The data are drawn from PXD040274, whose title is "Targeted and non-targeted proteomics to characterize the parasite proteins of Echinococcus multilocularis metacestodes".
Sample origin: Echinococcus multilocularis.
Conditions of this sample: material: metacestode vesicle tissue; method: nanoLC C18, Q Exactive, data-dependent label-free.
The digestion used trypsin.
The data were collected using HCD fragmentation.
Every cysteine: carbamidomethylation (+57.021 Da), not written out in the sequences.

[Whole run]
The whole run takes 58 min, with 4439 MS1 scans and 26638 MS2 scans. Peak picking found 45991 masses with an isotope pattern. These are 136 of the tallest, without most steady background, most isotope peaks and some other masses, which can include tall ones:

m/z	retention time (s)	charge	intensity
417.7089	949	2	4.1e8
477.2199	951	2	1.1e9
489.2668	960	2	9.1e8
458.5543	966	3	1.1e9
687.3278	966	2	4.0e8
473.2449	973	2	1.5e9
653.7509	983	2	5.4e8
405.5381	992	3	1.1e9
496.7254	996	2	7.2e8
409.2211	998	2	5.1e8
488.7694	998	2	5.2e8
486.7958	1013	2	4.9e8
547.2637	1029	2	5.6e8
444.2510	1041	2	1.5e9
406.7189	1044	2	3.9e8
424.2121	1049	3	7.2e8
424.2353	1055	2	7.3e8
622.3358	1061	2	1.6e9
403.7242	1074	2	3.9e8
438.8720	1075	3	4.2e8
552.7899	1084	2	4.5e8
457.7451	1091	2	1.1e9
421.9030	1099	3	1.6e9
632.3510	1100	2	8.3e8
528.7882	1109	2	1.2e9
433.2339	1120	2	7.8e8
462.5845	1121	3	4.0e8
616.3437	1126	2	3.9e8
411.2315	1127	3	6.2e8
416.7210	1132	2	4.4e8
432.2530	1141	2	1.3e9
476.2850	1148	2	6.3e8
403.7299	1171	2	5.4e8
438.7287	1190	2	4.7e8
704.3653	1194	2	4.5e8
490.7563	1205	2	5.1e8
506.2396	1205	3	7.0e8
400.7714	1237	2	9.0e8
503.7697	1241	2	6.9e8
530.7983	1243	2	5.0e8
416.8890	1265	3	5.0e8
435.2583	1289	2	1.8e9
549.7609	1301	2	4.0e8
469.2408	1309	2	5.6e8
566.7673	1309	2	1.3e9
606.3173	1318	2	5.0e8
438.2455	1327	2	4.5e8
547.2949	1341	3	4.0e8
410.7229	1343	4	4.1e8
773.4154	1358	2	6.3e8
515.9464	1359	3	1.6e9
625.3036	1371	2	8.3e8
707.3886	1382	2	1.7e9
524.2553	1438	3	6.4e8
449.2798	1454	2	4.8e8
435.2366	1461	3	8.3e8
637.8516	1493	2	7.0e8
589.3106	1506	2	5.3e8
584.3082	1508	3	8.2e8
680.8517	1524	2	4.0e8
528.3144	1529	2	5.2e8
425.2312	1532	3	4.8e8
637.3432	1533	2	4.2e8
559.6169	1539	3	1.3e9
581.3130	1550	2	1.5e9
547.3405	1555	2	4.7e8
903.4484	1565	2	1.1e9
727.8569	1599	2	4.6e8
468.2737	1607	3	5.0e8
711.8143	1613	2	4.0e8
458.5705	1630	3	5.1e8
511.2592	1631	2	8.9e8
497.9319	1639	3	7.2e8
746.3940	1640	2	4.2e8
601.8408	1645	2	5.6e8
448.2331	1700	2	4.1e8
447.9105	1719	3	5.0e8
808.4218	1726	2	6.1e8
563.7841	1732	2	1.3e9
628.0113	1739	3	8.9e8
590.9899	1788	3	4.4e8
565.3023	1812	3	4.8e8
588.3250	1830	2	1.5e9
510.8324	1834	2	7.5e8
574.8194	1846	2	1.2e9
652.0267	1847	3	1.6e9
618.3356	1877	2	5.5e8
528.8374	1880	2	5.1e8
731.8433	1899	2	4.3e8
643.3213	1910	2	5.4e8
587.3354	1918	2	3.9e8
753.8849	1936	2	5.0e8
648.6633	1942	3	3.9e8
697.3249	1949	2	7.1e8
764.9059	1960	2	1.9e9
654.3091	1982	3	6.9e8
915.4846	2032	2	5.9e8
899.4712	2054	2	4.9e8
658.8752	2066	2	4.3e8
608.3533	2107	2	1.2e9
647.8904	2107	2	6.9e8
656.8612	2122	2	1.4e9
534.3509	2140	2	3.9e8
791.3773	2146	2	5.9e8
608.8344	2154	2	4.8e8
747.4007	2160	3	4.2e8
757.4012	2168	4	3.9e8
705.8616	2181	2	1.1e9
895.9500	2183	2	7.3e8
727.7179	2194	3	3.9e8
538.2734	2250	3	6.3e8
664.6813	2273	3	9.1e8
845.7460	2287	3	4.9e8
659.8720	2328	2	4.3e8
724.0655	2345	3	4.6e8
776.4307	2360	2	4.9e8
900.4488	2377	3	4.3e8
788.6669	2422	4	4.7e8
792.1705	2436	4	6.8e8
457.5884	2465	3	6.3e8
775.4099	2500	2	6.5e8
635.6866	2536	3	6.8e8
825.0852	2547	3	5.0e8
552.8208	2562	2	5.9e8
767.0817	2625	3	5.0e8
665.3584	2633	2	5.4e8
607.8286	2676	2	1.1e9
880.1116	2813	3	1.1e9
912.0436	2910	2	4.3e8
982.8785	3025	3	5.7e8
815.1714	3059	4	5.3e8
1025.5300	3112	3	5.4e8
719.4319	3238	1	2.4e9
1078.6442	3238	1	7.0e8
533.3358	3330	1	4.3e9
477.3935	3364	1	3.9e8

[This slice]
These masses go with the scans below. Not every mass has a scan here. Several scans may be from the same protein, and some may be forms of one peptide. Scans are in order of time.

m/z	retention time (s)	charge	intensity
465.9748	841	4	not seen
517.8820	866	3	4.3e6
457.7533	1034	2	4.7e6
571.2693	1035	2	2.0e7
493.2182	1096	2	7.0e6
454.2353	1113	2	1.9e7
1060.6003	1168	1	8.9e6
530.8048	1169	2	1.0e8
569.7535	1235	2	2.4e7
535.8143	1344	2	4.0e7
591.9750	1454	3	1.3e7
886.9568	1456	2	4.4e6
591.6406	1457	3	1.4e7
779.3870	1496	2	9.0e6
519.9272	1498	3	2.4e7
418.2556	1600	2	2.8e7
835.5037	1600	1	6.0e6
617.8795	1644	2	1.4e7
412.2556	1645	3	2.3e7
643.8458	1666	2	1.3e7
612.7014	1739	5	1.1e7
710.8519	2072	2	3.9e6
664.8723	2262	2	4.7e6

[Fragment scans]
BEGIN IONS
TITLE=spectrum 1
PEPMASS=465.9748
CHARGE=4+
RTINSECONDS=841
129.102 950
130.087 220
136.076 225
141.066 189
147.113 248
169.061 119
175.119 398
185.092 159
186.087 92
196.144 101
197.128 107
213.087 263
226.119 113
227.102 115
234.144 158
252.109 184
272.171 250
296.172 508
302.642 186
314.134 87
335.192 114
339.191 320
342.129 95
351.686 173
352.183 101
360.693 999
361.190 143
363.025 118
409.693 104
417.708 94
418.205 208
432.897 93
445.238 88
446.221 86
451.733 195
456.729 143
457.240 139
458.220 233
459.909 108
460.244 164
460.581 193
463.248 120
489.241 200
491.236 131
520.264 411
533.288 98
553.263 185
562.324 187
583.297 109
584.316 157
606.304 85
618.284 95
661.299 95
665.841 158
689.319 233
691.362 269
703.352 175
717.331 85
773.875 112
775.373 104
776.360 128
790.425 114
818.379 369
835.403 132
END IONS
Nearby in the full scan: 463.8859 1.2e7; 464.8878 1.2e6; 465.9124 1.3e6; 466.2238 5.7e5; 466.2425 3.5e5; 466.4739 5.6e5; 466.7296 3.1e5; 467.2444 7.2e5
Possible peptides:
1) ANESEYKHYRPHSSR: 0.99
Source protein: Expressed conserved protein (EmuJ_000756700, A0A068YCT4)
What each peak is: y1 175.119; y5 583.297; y7^2 451.733; y8^2 520.264; y9^2 584.316; y10^2 665.841; y12^2 773.875; b2 186.087; b2-NH3 169.061; immonium Y 136.076

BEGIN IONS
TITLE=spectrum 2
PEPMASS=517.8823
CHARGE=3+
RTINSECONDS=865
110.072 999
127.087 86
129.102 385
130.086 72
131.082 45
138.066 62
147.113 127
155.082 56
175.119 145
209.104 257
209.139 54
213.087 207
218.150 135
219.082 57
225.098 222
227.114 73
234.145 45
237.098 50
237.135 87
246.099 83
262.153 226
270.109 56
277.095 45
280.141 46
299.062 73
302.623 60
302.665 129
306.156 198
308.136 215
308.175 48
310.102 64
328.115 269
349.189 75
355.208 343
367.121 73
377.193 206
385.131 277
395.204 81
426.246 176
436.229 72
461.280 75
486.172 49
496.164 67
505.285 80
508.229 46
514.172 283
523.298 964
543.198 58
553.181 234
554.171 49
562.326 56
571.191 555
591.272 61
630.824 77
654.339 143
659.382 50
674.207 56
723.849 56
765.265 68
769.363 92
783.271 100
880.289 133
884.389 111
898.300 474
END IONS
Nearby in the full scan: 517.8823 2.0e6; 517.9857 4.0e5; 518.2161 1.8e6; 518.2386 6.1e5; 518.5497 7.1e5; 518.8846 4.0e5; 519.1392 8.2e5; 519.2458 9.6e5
Possible peptides:
1) HSCEGPDDMPAHAK: 0.99
Source protein: Expressed conserved protein (EmuJ_000975400, A0A068YIQ6)
What each peak is: y1 147.113; y2 218.150; y3 355.208; y4 426.246; y5 523.298; y5^2 262.153; y6 654.339; y7 769.363; y8 884.389; b2 225.098; b3 385.131; b4 514.172; b5 571.191; b7 783.271; b8 898.300; y1-H2O 129.102; y1-NH3 130.086; b3-H2O 367.121; b4-H2O 496.164; b5-H2O 553.181; b5-H2O^2 277.095; b7-H2O 765.265; b8-H2O 880.289; a5 543.198; GP-CO internal 127.087; GP internal 155.082; AH internal 209.104; PD internal 213.087; GPD internal 270.109; AHA internal 280.141; PAH internal 306.156; PDD internal 328.115; PAHA internal 377.193; immonium H 110.072

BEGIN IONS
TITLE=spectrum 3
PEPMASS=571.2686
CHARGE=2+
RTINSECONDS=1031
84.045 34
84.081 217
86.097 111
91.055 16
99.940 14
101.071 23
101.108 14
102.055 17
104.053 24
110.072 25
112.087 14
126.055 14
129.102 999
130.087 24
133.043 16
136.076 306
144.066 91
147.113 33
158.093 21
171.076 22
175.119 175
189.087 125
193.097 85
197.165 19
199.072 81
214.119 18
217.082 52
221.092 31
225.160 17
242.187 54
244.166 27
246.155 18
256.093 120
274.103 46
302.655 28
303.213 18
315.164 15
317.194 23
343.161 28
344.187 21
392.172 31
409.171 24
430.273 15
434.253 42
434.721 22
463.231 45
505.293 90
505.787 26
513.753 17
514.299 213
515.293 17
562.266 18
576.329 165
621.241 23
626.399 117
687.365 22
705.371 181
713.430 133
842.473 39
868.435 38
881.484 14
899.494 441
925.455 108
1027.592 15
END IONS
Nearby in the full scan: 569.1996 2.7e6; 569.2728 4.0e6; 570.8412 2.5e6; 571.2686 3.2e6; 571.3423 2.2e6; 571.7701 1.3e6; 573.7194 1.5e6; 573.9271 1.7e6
Possible peptides:
1) DTGYEAAMKR: 0.99
Source protein: Expressed conserved protein (EmuJ_000756700, A0A068YCT4)
What each peak is: y1 175.119; y2 303.213; y3 434.253; y4 505.293; y5 576.329; y6 705.371; y7 868.435; y7^2 434.721; y8 925.455; y8^2 463.231; y9^2 513.753; b2 217.082; b3 274.103; y1-NH3 158.093; y6-H2O 687.365; y6-H2O^2 344.187; b2-H2O 199.072; b3-H2O 256.093; a2 189.087; precursor-H2O^2 562.266; immonium E-H2O 84.045; immonium K-NH3 84.081; immonium K 101.108; immonium E 102.055; immonium M 104.053; immonium R-NH3 112.087; immonium Y 136.076
Probably co-isolated: IKGESPVIAAR, 2+, precursor 570.84. Ions: b2 242.187; y2 246.155; y3 317.194; y6 626.399; y7 713.430; y8 842.473; y9 899.494; y10 1027.592

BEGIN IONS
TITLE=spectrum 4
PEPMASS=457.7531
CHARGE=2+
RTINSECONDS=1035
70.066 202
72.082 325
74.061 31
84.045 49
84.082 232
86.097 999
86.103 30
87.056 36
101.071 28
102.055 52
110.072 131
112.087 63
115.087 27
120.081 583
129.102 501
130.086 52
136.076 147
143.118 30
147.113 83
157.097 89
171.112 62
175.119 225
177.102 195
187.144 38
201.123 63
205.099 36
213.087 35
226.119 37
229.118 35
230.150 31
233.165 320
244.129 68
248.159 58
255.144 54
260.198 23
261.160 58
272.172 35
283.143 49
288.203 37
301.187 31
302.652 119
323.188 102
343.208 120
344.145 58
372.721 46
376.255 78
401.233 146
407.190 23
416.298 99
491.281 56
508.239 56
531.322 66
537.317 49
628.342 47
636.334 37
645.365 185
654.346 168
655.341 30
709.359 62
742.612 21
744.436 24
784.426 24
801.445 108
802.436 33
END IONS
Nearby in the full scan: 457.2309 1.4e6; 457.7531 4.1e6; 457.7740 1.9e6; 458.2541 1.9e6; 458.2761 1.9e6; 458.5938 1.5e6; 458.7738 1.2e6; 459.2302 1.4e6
Possible peptides:
1) LFYDKTK: 0.99
Source protein: Expressed conserved protein (EmuJ_000756700, A0A068YCT4)
What each peak is: y1 147.113; y2 248.159; y3 376.255; y4 491.281; y5 654.346; b2 261.160; y1-H2O 129.102; y1-NH3 130.086; y2-H2O 230.150; y5-H2O 636.334; a2 233.165; YDK internal 407.190; YDKT internal 508.239; immonium T 74.061; immonium K-NH3 84.082; immonium L/I 86.097; immonium F 120.081; immonium Y 136.076
Probably co-isolated: LGVNDKLR, 2+, precursor 457.77. Ions: b2 171.112; y1 175.119; y2 288.203; y3 416.298; y4 531.322; y5 645.365; y6 744.436

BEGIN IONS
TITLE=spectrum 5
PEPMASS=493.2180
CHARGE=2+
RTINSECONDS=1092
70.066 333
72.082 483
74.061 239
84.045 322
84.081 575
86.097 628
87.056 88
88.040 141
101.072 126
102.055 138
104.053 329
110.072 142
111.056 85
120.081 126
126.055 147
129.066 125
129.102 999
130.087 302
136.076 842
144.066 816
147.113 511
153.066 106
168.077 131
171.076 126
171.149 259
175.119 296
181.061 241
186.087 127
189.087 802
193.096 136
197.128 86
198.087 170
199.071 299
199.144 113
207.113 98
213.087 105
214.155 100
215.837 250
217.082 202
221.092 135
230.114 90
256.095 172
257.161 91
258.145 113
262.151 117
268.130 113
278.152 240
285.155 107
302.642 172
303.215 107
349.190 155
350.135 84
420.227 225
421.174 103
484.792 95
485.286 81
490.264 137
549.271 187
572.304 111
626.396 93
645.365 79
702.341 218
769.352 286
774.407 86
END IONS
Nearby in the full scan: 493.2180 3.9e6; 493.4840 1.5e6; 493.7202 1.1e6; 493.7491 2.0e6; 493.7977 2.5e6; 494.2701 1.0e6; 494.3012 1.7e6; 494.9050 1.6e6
Compared with scan 3, this peptide measures about 156.10 Da lighter. Recurring here: scan 3's b2. Moved by the same mass: scan 3's y2 to 147.113 (y1 here), y3 to 278.152 (y2 here), y4 to 349.190 (y3 here), y5 to 420.227 (y4 here), y6 to 549.271 (y5 here).
Possible peptides:
1) DTGYEAAMK: 0.99
Source protein: Expressed conserved protein (EmuJ_000756700, A0A068YCT4)
What each peak is: y1 147.113; y2 278.152; y3 349.190; y4 420.227; y5 549.271; y7 769.352; b2 217.082; y1-H2O 129.102; y1-NH3 130.087; b2-H2O 199.071; b3-H2O 256.095; a1 88.040; a2 189.087; GYE internal 350.135; GYEA internal 421.174; immonium T 74.061; immonium E-H2O 84.045; immonium K-NH3 84.081; immonium E 102.055; immonium M 104.053; immonium Y 136.076

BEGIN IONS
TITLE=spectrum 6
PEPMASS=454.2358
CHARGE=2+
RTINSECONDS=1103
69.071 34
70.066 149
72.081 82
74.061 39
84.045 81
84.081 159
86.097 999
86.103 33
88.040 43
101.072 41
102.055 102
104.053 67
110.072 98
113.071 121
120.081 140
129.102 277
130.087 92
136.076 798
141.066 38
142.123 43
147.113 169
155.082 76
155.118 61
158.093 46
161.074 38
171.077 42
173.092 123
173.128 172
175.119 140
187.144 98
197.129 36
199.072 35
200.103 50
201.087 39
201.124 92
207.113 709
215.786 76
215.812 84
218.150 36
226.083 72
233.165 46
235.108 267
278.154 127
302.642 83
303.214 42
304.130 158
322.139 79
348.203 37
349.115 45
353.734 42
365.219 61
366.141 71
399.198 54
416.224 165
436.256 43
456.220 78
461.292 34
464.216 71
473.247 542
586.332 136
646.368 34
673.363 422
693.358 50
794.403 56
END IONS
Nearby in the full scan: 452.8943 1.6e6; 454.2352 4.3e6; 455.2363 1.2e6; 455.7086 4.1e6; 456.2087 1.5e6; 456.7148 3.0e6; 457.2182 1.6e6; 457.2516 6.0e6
Possible peptides:
1) AYSIGPGSR: 0.99
Source protein: Expressed conserved protein (EmuJ_000756700, A0A068YCT4)
What each peak is: y1 175.119; y4 416.224; y5 473.247; y6 586.332; y7 673.363; b2 235.108; b3 322.139; y1-NH3 158.093; y4-NH3 399.198; y4-NH3^2 200.103; y5-NH3 456.220; b3-H2O 304.130; a2 207.113; GP internal 155.082; SI-CO internal 173.128; SI internal 201.124; immonium P 70.066; immonium L/I 86.097; immonium Y 136.076

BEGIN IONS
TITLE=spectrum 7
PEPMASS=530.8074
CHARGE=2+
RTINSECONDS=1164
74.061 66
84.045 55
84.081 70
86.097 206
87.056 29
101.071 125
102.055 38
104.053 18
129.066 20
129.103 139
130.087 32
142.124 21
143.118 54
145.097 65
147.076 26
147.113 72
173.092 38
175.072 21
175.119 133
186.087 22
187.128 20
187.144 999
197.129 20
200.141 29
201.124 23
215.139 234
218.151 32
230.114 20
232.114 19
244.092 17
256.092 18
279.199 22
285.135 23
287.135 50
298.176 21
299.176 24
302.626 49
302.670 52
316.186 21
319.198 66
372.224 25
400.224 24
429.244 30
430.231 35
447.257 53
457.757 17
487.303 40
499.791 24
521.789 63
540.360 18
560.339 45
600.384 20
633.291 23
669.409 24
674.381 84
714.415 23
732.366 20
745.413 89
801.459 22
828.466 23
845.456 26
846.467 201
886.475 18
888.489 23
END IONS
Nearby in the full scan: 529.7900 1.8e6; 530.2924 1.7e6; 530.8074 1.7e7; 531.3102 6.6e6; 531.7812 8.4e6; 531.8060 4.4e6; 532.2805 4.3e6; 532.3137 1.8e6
Possible peptides:
1) TLTANIQTAK: 0.90
Source protein: Expressed conserved protein (EmuJ_000756700, A0A068YCT4)
What each peak is: y1 147.113; y2 218.151; y3 319.198; y4 447.257; y5 560.339; y6 674.381; y7 745.413; y8 846.467; b2 215.139; b3 316.186; y1-H2O 129.103; y1-NH3 130.087; y2-H2O 200.141; y2-NH3 201.124; y4-H2O 429.244; y4-NH3 430.231; y8-H2O 828.466; b2-H2O 197.129; b3-H2O 298.176; a1 74.061; a2 187.144; TA-CO internal 145.097; TA internal 173.092; AN internal 186.087; QT internal 230.114; TAN internal 287.135; immonium Q-NH3 84.045; immonium K-NH3 84.081; immonium L/I 86.097; immonium N 87.056; immonium Q 101.071

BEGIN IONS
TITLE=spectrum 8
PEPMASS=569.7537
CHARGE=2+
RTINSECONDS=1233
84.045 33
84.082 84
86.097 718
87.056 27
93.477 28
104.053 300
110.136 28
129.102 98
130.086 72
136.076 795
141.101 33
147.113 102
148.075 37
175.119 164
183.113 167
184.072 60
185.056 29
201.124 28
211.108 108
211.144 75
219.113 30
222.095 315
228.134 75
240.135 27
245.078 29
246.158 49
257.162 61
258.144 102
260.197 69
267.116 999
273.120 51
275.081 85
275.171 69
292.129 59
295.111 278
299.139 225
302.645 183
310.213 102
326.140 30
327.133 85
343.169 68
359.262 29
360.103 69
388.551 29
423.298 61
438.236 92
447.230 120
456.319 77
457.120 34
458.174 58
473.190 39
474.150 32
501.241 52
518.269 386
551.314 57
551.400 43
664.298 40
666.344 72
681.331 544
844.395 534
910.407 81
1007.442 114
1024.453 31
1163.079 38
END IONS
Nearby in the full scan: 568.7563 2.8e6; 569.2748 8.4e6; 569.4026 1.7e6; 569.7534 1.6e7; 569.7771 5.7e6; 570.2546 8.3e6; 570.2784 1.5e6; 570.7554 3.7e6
Possible peptides:
1) MYYYASNAR: 0.99
Source protein: Expressed conserved protein (EmuJ_000756700, A0A068YCT4)
What each peak is: y1 175.119; y2 246.158; y4 447.230; y5 518.269; y6 681.331; y7 844.395; b2 295.111; b3 458.174; y3-NH3 343.169; y5-NH3 501.241; y6-NH3 664.298; a2 267.116; ASN internal 273.120; YY-CO internal 299.139; YY internal 327.133; immonium N 87.056; immonium M 104.053; immonium Y 136.076

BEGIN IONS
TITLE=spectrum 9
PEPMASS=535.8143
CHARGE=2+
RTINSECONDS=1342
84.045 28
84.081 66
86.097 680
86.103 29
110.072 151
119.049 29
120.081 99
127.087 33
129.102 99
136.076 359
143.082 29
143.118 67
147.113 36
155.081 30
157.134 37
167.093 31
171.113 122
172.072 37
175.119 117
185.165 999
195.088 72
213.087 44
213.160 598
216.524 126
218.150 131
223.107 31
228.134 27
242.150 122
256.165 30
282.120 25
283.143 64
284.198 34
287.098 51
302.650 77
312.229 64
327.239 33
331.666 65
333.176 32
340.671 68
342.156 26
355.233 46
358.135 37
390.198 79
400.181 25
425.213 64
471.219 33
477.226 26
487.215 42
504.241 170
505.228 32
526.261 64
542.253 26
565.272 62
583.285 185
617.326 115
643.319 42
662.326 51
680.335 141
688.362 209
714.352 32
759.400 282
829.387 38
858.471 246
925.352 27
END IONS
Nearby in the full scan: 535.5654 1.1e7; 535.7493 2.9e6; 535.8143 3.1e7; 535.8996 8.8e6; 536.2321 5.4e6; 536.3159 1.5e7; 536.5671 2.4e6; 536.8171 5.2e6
Possible peptides:
1) VIVAAINGDAK: 0.99
Source protein: Expressed conserved protein (EmuJ_000756700, A0A068YCT4)
What each peak is: y1 147.113; y2 218.150; y3 333.176; y4 390.198; y5 504.241; y6 617.326; y7 688.362; y8 759.400; y9 858.471; b2 213.160; b3 312.229; y1-H2O 129.102; y5-NH3 487.215; a2 185.165; AA internal 143.082; VA-CO internal 143.118; VA internal 171.113; NG internal 172.072; IN internal 228.134; VAA internal 242.150; AAI internal 256.165; IVA internal 284.198; NGD internal 287.098; IVAA internal 355.233; NGDA internal 358.135; INGD internal 400.181; immonium K-NH3 84.081; immonium L/I 86.097
Probably co-isolated: YFGHSMSDPGTSYR, 3+, precursor 535.56. Ions: y1 175.119; y3 425.213; y4 526.261; y5 583.285; y6 680.335; b8 925.352

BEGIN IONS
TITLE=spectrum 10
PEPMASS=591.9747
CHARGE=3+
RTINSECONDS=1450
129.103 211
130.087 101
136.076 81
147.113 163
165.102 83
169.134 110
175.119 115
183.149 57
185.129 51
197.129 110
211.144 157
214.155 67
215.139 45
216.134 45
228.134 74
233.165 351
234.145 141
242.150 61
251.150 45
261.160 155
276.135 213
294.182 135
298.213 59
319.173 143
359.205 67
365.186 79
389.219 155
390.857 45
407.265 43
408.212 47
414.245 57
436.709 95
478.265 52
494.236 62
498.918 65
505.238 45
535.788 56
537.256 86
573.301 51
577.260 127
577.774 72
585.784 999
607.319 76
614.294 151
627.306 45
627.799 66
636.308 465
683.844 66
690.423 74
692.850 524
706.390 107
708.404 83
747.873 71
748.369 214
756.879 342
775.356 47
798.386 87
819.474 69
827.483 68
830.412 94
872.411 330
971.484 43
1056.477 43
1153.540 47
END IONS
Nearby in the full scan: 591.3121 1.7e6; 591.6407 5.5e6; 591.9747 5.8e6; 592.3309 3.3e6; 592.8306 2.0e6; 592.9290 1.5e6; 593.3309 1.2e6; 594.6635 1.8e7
Possible peptides:
1) IFQLTPGNSPGRGESGR as its M+1 isotope: 0.99
Source protein: Expressed conserved protein (EmuJ_000756700, A0A068YCT4)
What each peak is: y1 175.119; y3 319.173; y5 505.238; y8^2 408.212; y11^2 537.256; y12^2 585.784; y13^2 636.308; y14^2 692.850; y15^2 756.879; y16^2 830.412; b2 261.160; b3 389.219; y8-NH3 798.386; y11-NH3 1056.477; y12-NH3 1153.540; y13-H2O^2 627.306; y13-NH3^2 627.799; y14-H2O^2 683.844; y15-H2O^2 747.873; y15-NH3^2 748.369; a2 233.165; LT-H2O internal 197.129; QL-CO internal 214.155; LT internal 215.139; QL internal 242.150; FQ internal 276.135

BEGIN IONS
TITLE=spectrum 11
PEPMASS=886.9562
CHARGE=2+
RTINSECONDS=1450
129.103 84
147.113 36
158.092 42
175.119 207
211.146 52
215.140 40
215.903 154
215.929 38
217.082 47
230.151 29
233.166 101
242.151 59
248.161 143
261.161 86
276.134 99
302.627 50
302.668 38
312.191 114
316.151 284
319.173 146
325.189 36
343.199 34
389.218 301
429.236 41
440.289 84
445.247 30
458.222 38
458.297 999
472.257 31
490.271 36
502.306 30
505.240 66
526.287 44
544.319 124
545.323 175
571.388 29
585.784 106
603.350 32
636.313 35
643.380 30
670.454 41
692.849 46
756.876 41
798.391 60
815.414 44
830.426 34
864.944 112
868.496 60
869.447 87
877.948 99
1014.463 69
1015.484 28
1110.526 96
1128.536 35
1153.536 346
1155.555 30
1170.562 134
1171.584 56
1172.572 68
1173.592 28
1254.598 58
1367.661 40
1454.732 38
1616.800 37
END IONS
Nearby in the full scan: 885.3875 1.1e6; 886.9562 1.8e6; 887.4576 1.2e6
Possible peptides:
1) IFQLTPGNSPGRGESGR: 0.99
Source protein: Expressed conserved protein (EmuJ_000756700, A0A068YCT4)
What each peak is: y1 175.119; y3 319.173; y5 505.240; y8 815.414; y12 1170.562; y12^2 585.784; y13^2 636.313; y14^2 692.849; y15^2 756.876; y16^2 830.426; b2 261.161; b3 389.218; b4 502.306; b5 603.350; b14 1454.732; y1-NH3 158.092; y8-NH3 798.391; y12-NH3 1153.536; y13-NH3 1254.598; y14-NH3 1367.661; a2 233.166; precursor-H2O^2 877.948; LTP internal 312.191; QLT-H2O internal 325.189; QLT internal 343.199

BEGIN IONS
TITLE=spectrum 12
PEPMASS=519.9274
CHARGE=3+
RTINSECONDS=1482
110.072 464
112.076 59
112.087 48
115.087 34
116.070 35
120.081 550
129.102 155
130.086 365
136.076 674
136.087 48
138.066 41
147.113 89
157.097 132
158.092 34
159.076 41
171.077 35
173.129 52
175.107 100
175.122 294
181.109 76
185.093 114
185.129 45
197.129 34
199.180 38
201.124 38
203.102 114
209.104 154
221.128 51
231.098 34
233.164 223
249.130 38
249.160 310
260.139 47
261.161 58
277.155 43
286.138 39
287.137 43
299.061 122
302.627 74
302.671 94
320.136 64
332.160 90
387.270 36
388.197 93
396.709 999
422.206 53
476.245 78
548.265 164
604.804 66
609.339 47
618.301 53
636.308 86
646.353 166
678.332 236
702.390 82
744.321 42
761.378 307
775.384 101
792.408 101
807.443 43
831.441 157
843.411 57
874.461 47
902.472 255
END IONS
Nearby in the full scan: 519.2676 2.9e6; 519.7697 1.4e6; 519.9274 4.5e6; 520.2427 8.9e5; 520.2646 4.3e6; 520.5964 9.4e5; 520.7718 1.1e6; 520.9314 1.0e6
Possible peptides:
1) TTFISTDPSNYRR: 0.90
Source protein: Expressed conserved protein (EmuJ_000756700, A0A068YCT4)
What each peak is: y1 175.122; y6 792.408; y6^2 396.709; y9^2 548.265; y10^2 604.804; y11^2 678.332; b2 203.102; y1-NH3 158.092; y6-NH3 775.384; y6-NH3^2 388.197; b2-H2O 185.093; b3-H2O 332.160; a2 175.107; IS-CO internal 173.129; IS internal 201.124; FI-CO internal 233.164; FI internal 261.161; PSNYR internal 618.301; immonium R-NH3 112.087; immonium F 120.081; immonium Y 136.076
Probably co-isolated: HAEWEVLR, 2+, precursor 520.27. Ions: b2 209.104; y3 387.270; y5 702.390; y6 831.441; y7 902.472

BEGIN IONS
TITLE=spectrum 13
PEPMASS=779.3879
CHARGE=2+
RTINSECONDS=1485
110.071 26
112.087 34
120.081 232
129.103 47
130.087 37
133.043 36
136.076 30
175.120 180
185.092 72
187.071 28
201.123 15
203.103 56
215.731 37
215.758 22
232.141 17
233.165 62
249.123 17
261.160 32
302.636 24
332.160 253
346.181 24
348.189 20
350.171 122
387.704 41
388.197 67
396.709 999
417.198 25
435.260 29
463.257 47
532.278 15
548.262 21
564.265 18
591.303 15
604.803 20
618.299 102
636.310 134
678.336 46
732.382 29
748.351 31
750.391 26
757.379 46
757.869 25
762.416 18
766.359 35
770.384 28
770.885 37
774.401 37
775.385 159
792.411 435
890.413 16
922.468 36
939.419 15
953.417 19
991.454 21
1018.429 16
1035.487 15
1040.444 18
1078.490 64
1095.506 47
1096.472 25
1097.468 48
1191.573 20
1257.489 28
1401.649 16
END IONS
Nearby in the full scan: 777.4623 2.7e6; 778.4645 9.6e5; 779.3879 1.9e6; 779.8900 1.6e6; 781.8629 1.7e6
Same neutral mass as scan 12, at another charge and at about the same time. Shared peaks include scan 12's b2, y1, y6, y6^2, y9^2, y10^2 and y11^2.
Possible peptides:
1) TTFISTDPSNYRR: 0.90
Source protein: Expressed conserved protein (EmuJ_000756700, A0A068YCT4)
What each peak is: y1 175.120; y6 792.411; y6^2 396.709; y9 1095.506; y9^2 548.262; y10^2 604.803; y11^2 678.336; b2 203.103; b3 350.171; b4 463.257; b7 766.359; y4-NH3 591.303; y6-H2O 774.401; y6-NH3 775.385; y6-H2O^2 387.704; y6-NH3^2 388.197; y7-NH3 890.413; y8-NH3 991.454; y9-NH3 1078.490; y10-NH3 1191.573; b2-H2O 185.092; b3-H2O 332.160; b5-H2O 532.278; b7-H2O 748.351; a4 435.260; precursor-H2O^2 770.384; IS internal 201.123; FI-CO internal 233.165; TF internal 249.123; FI internal 261.160; FIS internal 348.189; ISTD internal 417.198; PSNYR internal 618.299; immonium R-NH3 112.087; immonium F 120.081; immonium Y 136.076; precursor-H2O^2+i 770.885

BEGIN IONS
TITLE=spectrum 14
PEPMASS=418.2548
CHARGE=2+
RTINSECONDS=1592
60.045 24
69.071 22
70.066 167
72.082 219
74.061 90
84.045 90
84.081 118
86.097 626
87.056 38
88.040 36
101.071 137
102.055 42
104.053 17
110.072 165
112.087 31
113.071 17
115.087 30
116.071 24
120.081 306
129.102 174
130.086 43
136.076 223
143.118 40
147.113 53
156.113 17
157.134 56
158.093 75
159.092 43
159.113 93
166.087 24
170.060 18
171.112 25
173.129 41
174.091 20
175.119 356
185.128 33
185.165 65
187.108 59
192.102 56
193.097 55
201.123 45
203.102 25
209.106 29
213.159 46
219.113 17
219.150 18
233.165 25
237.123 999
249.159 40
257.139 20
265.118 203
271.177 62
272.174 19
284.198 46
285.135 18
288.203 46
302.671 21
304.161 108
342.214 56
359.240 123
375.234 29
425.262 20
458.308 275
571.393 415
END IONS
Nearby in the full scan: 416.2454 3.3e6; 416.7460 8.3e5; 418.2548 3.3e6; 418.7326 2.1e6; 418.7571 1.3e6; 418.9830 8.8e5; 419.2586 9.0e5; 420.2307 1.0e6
Possible peptides:
1) TYIVALR: 0.99
Source protein: Expressed conserved protein (EmuJ_000756700, A0A068YCT4)
What each peak is: y1 175.119; y2 288.203; y3 359.240; y4 458.308; y5 571.393; b2 265.118; y1-NH3 158.093; y2-NH3 271.177; y3-NH3 342.214; a1 74.061; a2 237.123; VA-CO internal 143.118; AL-CO internal 157.134; VA internal 171.112; AL internal 185.128; IV-CO internal 185.165; IV internal 213.159; IVA internal 284.198; immonium V 72.082; immonium L/I 86.097; immonium R-NH3 112.087; immonium Y 136.076

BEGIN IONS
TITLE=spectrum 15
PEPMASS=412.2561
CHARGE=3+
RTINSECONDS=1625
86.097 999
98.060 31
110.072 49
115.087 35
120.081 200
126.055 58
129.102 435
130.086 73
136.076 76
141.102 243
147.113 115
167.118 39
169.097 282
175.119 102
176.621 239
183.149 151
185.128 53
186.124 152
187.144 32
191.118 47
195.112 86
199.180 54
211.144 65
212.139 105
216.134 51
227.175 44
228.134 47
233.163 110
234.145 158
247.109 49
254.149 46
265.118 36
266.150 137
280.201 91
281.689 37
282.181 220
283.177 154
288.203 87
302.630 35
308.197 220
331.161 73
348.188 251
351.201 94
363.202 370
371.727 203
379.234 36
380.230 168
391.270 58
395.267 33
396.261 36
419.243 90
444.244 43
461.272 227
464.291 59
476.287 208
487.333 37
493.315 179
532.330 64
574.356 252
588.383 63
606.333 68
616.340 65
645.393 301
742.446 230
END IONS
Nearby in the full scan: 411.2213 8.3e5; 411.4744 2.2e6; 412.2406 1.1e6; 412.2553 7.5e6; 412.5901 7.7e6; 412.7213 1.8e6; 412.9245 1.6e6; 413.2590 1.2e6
Possible peptides:
1) GKPPIPALLNSK: 0.99
Source protein: Expressed conserved protein (EmuJ_000756700, A0A068YCT4)
What each peak is: y1 147.113; y2 234.145; y3 348.188; y4 461.272; y5 574.356; y6 645.393; y7 742.446; y7^2 371.727; b2 186.124; b3 283.177; b4 380.230; b5 493.315; y1-H2O 129.102; y1-NH3 130.086; y2-H2O 216.134; y3-NH3 331.161; y4-NH3 444.244; b2-NH3 169.097; b3-NH3 266.150; b4-NH3 363.202; b5-NH3 476.287; b8-NH3^2 379.234; PP-CO internal 167.118; PI-CO internal 183.149; AL internal 185.128; PP internal 195.112; LL-CO internal 199.180; PI internal 211.144; LL internal 227.175; LN internal 228.134; IPA internal 282.181; PPI internal 308.197; IPAL internal 395.267; immonium L/I 86.097

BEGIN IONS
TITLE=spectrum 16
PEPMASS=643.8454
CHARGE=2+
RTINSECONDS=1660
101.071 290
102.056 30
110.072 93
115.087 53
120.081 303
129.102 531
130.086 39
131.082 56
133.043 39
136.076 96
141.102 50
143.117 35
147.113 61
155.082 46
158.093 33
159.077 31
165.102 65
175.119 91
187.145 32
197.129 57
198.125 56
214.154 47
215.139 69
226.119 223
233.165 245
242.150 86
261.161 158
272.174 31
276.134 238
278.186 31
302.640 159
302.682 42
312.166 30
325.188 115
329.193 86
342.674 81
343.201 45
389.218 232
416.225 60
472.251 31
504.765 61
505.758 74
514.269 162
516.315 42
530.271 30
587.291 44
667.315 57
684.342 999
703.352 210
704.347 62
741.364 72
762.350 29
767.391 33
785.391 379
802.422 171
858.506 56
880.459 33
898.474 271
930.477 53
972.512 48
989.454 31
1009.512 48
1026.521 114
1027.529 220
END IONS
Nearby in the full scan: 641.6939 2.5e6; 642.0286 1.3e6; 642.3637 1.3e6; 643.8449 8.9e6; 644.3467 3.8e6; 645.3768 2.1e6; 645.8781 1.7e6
Compared with scan 11, this peptide measures about 486.22 Da lighter. Recurring here: scan 11's b2, b3 and y1. Moved by the same mass, divided by the ion's charge: scan 11's y8 to 329.193 (y3 here), y12 to 684.342 (y7 here), y12^2 to 342.674 (y7^2 here).
Possible peptides:
1) IFQLTPGNSPGR: 0.99
Source protein: Expressed conserved protein (EmuJ_000756700, A0A068YCT4)
What each peak is: y1 175.119; y3 329.193; y4 416.225; y5 530.271; y6 587.291; y7 684.342; y7^2 342.674; y8 785.391; y9 898.474; b2 261.161; b3 389.218; y1-NH3 158.093; y3-NH3 312.166; y7-NH3 667.315; y9-H2O 880.459; y10-NH3 1009.512; y10-H2O^2 504.765; a2 233.165; PG internal 155.082; LT-CO internal 187.145; LT-H2O internal 197.129; QL-CO internal 214.154; LT internal 215.139; QL internal 242.150; FQ internal 276.134; QLT-H2O internal 325.188; QLT internal 343.201; immonium Q 101.071; immonium F 120.081

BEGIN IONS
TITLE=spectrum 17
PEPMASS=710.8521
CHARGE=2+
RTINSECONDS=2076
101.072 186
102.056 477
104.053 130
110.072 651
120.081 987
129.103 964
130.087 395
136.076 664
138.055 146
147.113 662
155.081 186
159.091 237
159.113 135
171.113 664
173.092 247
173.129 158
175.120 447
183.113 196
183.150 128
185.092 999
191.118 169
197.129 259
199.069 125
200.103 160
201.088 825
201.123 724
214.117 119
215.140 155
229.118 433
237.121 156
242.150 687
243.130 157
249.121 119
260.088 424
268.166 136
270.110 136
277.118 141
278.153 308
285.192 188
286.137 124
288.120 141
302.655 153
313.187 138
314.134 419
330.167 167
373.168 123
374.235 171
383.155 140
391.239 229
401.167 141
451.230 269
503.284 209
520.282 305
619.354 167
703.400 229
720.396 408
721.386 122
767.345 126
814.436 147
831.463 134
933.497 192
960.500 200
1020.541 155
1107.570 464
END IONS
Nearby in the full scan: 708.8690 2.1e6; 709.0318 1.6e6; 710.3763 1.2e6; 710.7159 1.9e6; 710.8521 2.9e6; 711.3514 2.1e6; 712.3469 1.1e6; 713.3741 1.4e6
Possible peptides:
1) [Acetyl]-AAESSNVTVELMK: 0.99
Source protein: Expressed conserved protein (EmuJ_000756700, A0A068YCT4)
What each peak is: y1 147.113; y2 278.153; y3 391.239; y4 520.282; y5 619.354; y6 720.396; y8 933.497; y9 1020.541; y10 1107.570; b2 185.092; b3 314.134; b4 401.167; y1-H2O 129.103; y1-NH3 130.087; b4-H2O 383.155; a3 286.137; AES-H2O internal 270.110; AES internal 288.120; TVE internal 330.167; immonium E 102.056; immonium M 104.053
Probably co-isolated: LGAAFEQSIENLK, 2+, precursor 710.38. Ions: b2 171.113; b3 242.150; b4 313.187; y4 503.284; y6 703.400; y7 831.463; y8 960.500

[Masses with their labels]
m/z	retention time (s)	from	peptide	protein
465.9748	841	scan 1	ANESEYKHYRPHSSR	Expressed conserved protein (A0A068YCT4)
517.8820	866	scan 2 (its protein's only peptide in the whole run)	HSCEGPDDMPAHAK	Expressed conserved protein (A0A068YIQ6) (rests on one peptide)
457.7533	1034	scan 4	LFYDKTK	Expressed conserved protein (A0A068YCT4)
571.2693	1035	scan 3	DTGYEAAMKR	Expressed conserved protein (A0A068YCT4)
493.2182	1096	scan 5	DTGYEAAMK	Expressed conserved protein (A0A068YCT4)
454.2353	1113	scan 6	AYSIGPGSR	Expressed conserved protein (A0A068YCT4)
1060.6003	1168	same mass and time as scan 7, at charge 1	TLTANIQTAK	Expressed conserved protein (A0A068YCT4)
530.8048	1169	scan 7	TLTANIQTAK	Expressed conserved protein (A0A068YCT4)
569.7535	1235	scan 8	MYYYASNAR	Expressed conserved protein (A0A068YCT4)
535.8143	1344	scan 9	VIVAAINGDAK	Expressed conserved protein (A0A068YCT4)
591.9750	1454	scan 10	IFQLTPGNSPGRGESGR as its M+1 isotope	Expressed conserved protein (A0A068YCT4)
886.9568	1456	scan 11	IFQLTPGNSPGRGESGR	Expressed conserved protein (A0A068YCT4)
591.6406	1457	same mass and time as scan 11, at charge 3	IFQLTPGNSPGRGESGR	Expressed conserved protein (A0A068YCT4)
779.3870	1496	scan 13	TTFISTDPSNYRR	Expressed conserved protein (A0A068YCT4)
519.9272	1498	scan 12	TTFISTDPSNYRR	Expressed conserved protein (A0A068YCT4)
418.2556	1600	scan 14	TYIVALR	Expressed conserved protein (A0A068YCT4)
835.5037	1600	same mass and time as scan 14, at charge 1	TYIVALR	Expressed conserved protein (A0A068YCT4)
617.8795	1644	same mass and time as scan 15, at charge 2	GKPPIPALLNSK	Expressed conserved protein (A0A068YCT4)
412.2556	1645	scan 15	GKPPIPALLNSK	Expressed conserved protein (A0A068YCT4)
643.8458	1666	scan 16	IFQLTPGNSPGR	Expressed conserved protein (A0A068YCT4)
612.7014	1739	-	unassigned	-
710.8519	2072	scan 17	[Acetyl]-AAESSNVTVELMK	Expressed conserved protein (A0A068YCT4)
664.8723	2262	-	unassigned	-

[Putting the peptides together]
- Scans 1, 3, 4, 5, 6, 7, 8, 9, 10, 11, 12, 13, 14, 15, 16 and 17: 14 peptides of Expressed conserved protein (EmuJ_000756700, A0A068YCT4). These scans cover residues 2-14, 21-30, 42-51, 59-70, 83-93, 96-102, 111-117, 276-288, 308-322, 330-355 and 413-421 of its 491 residues.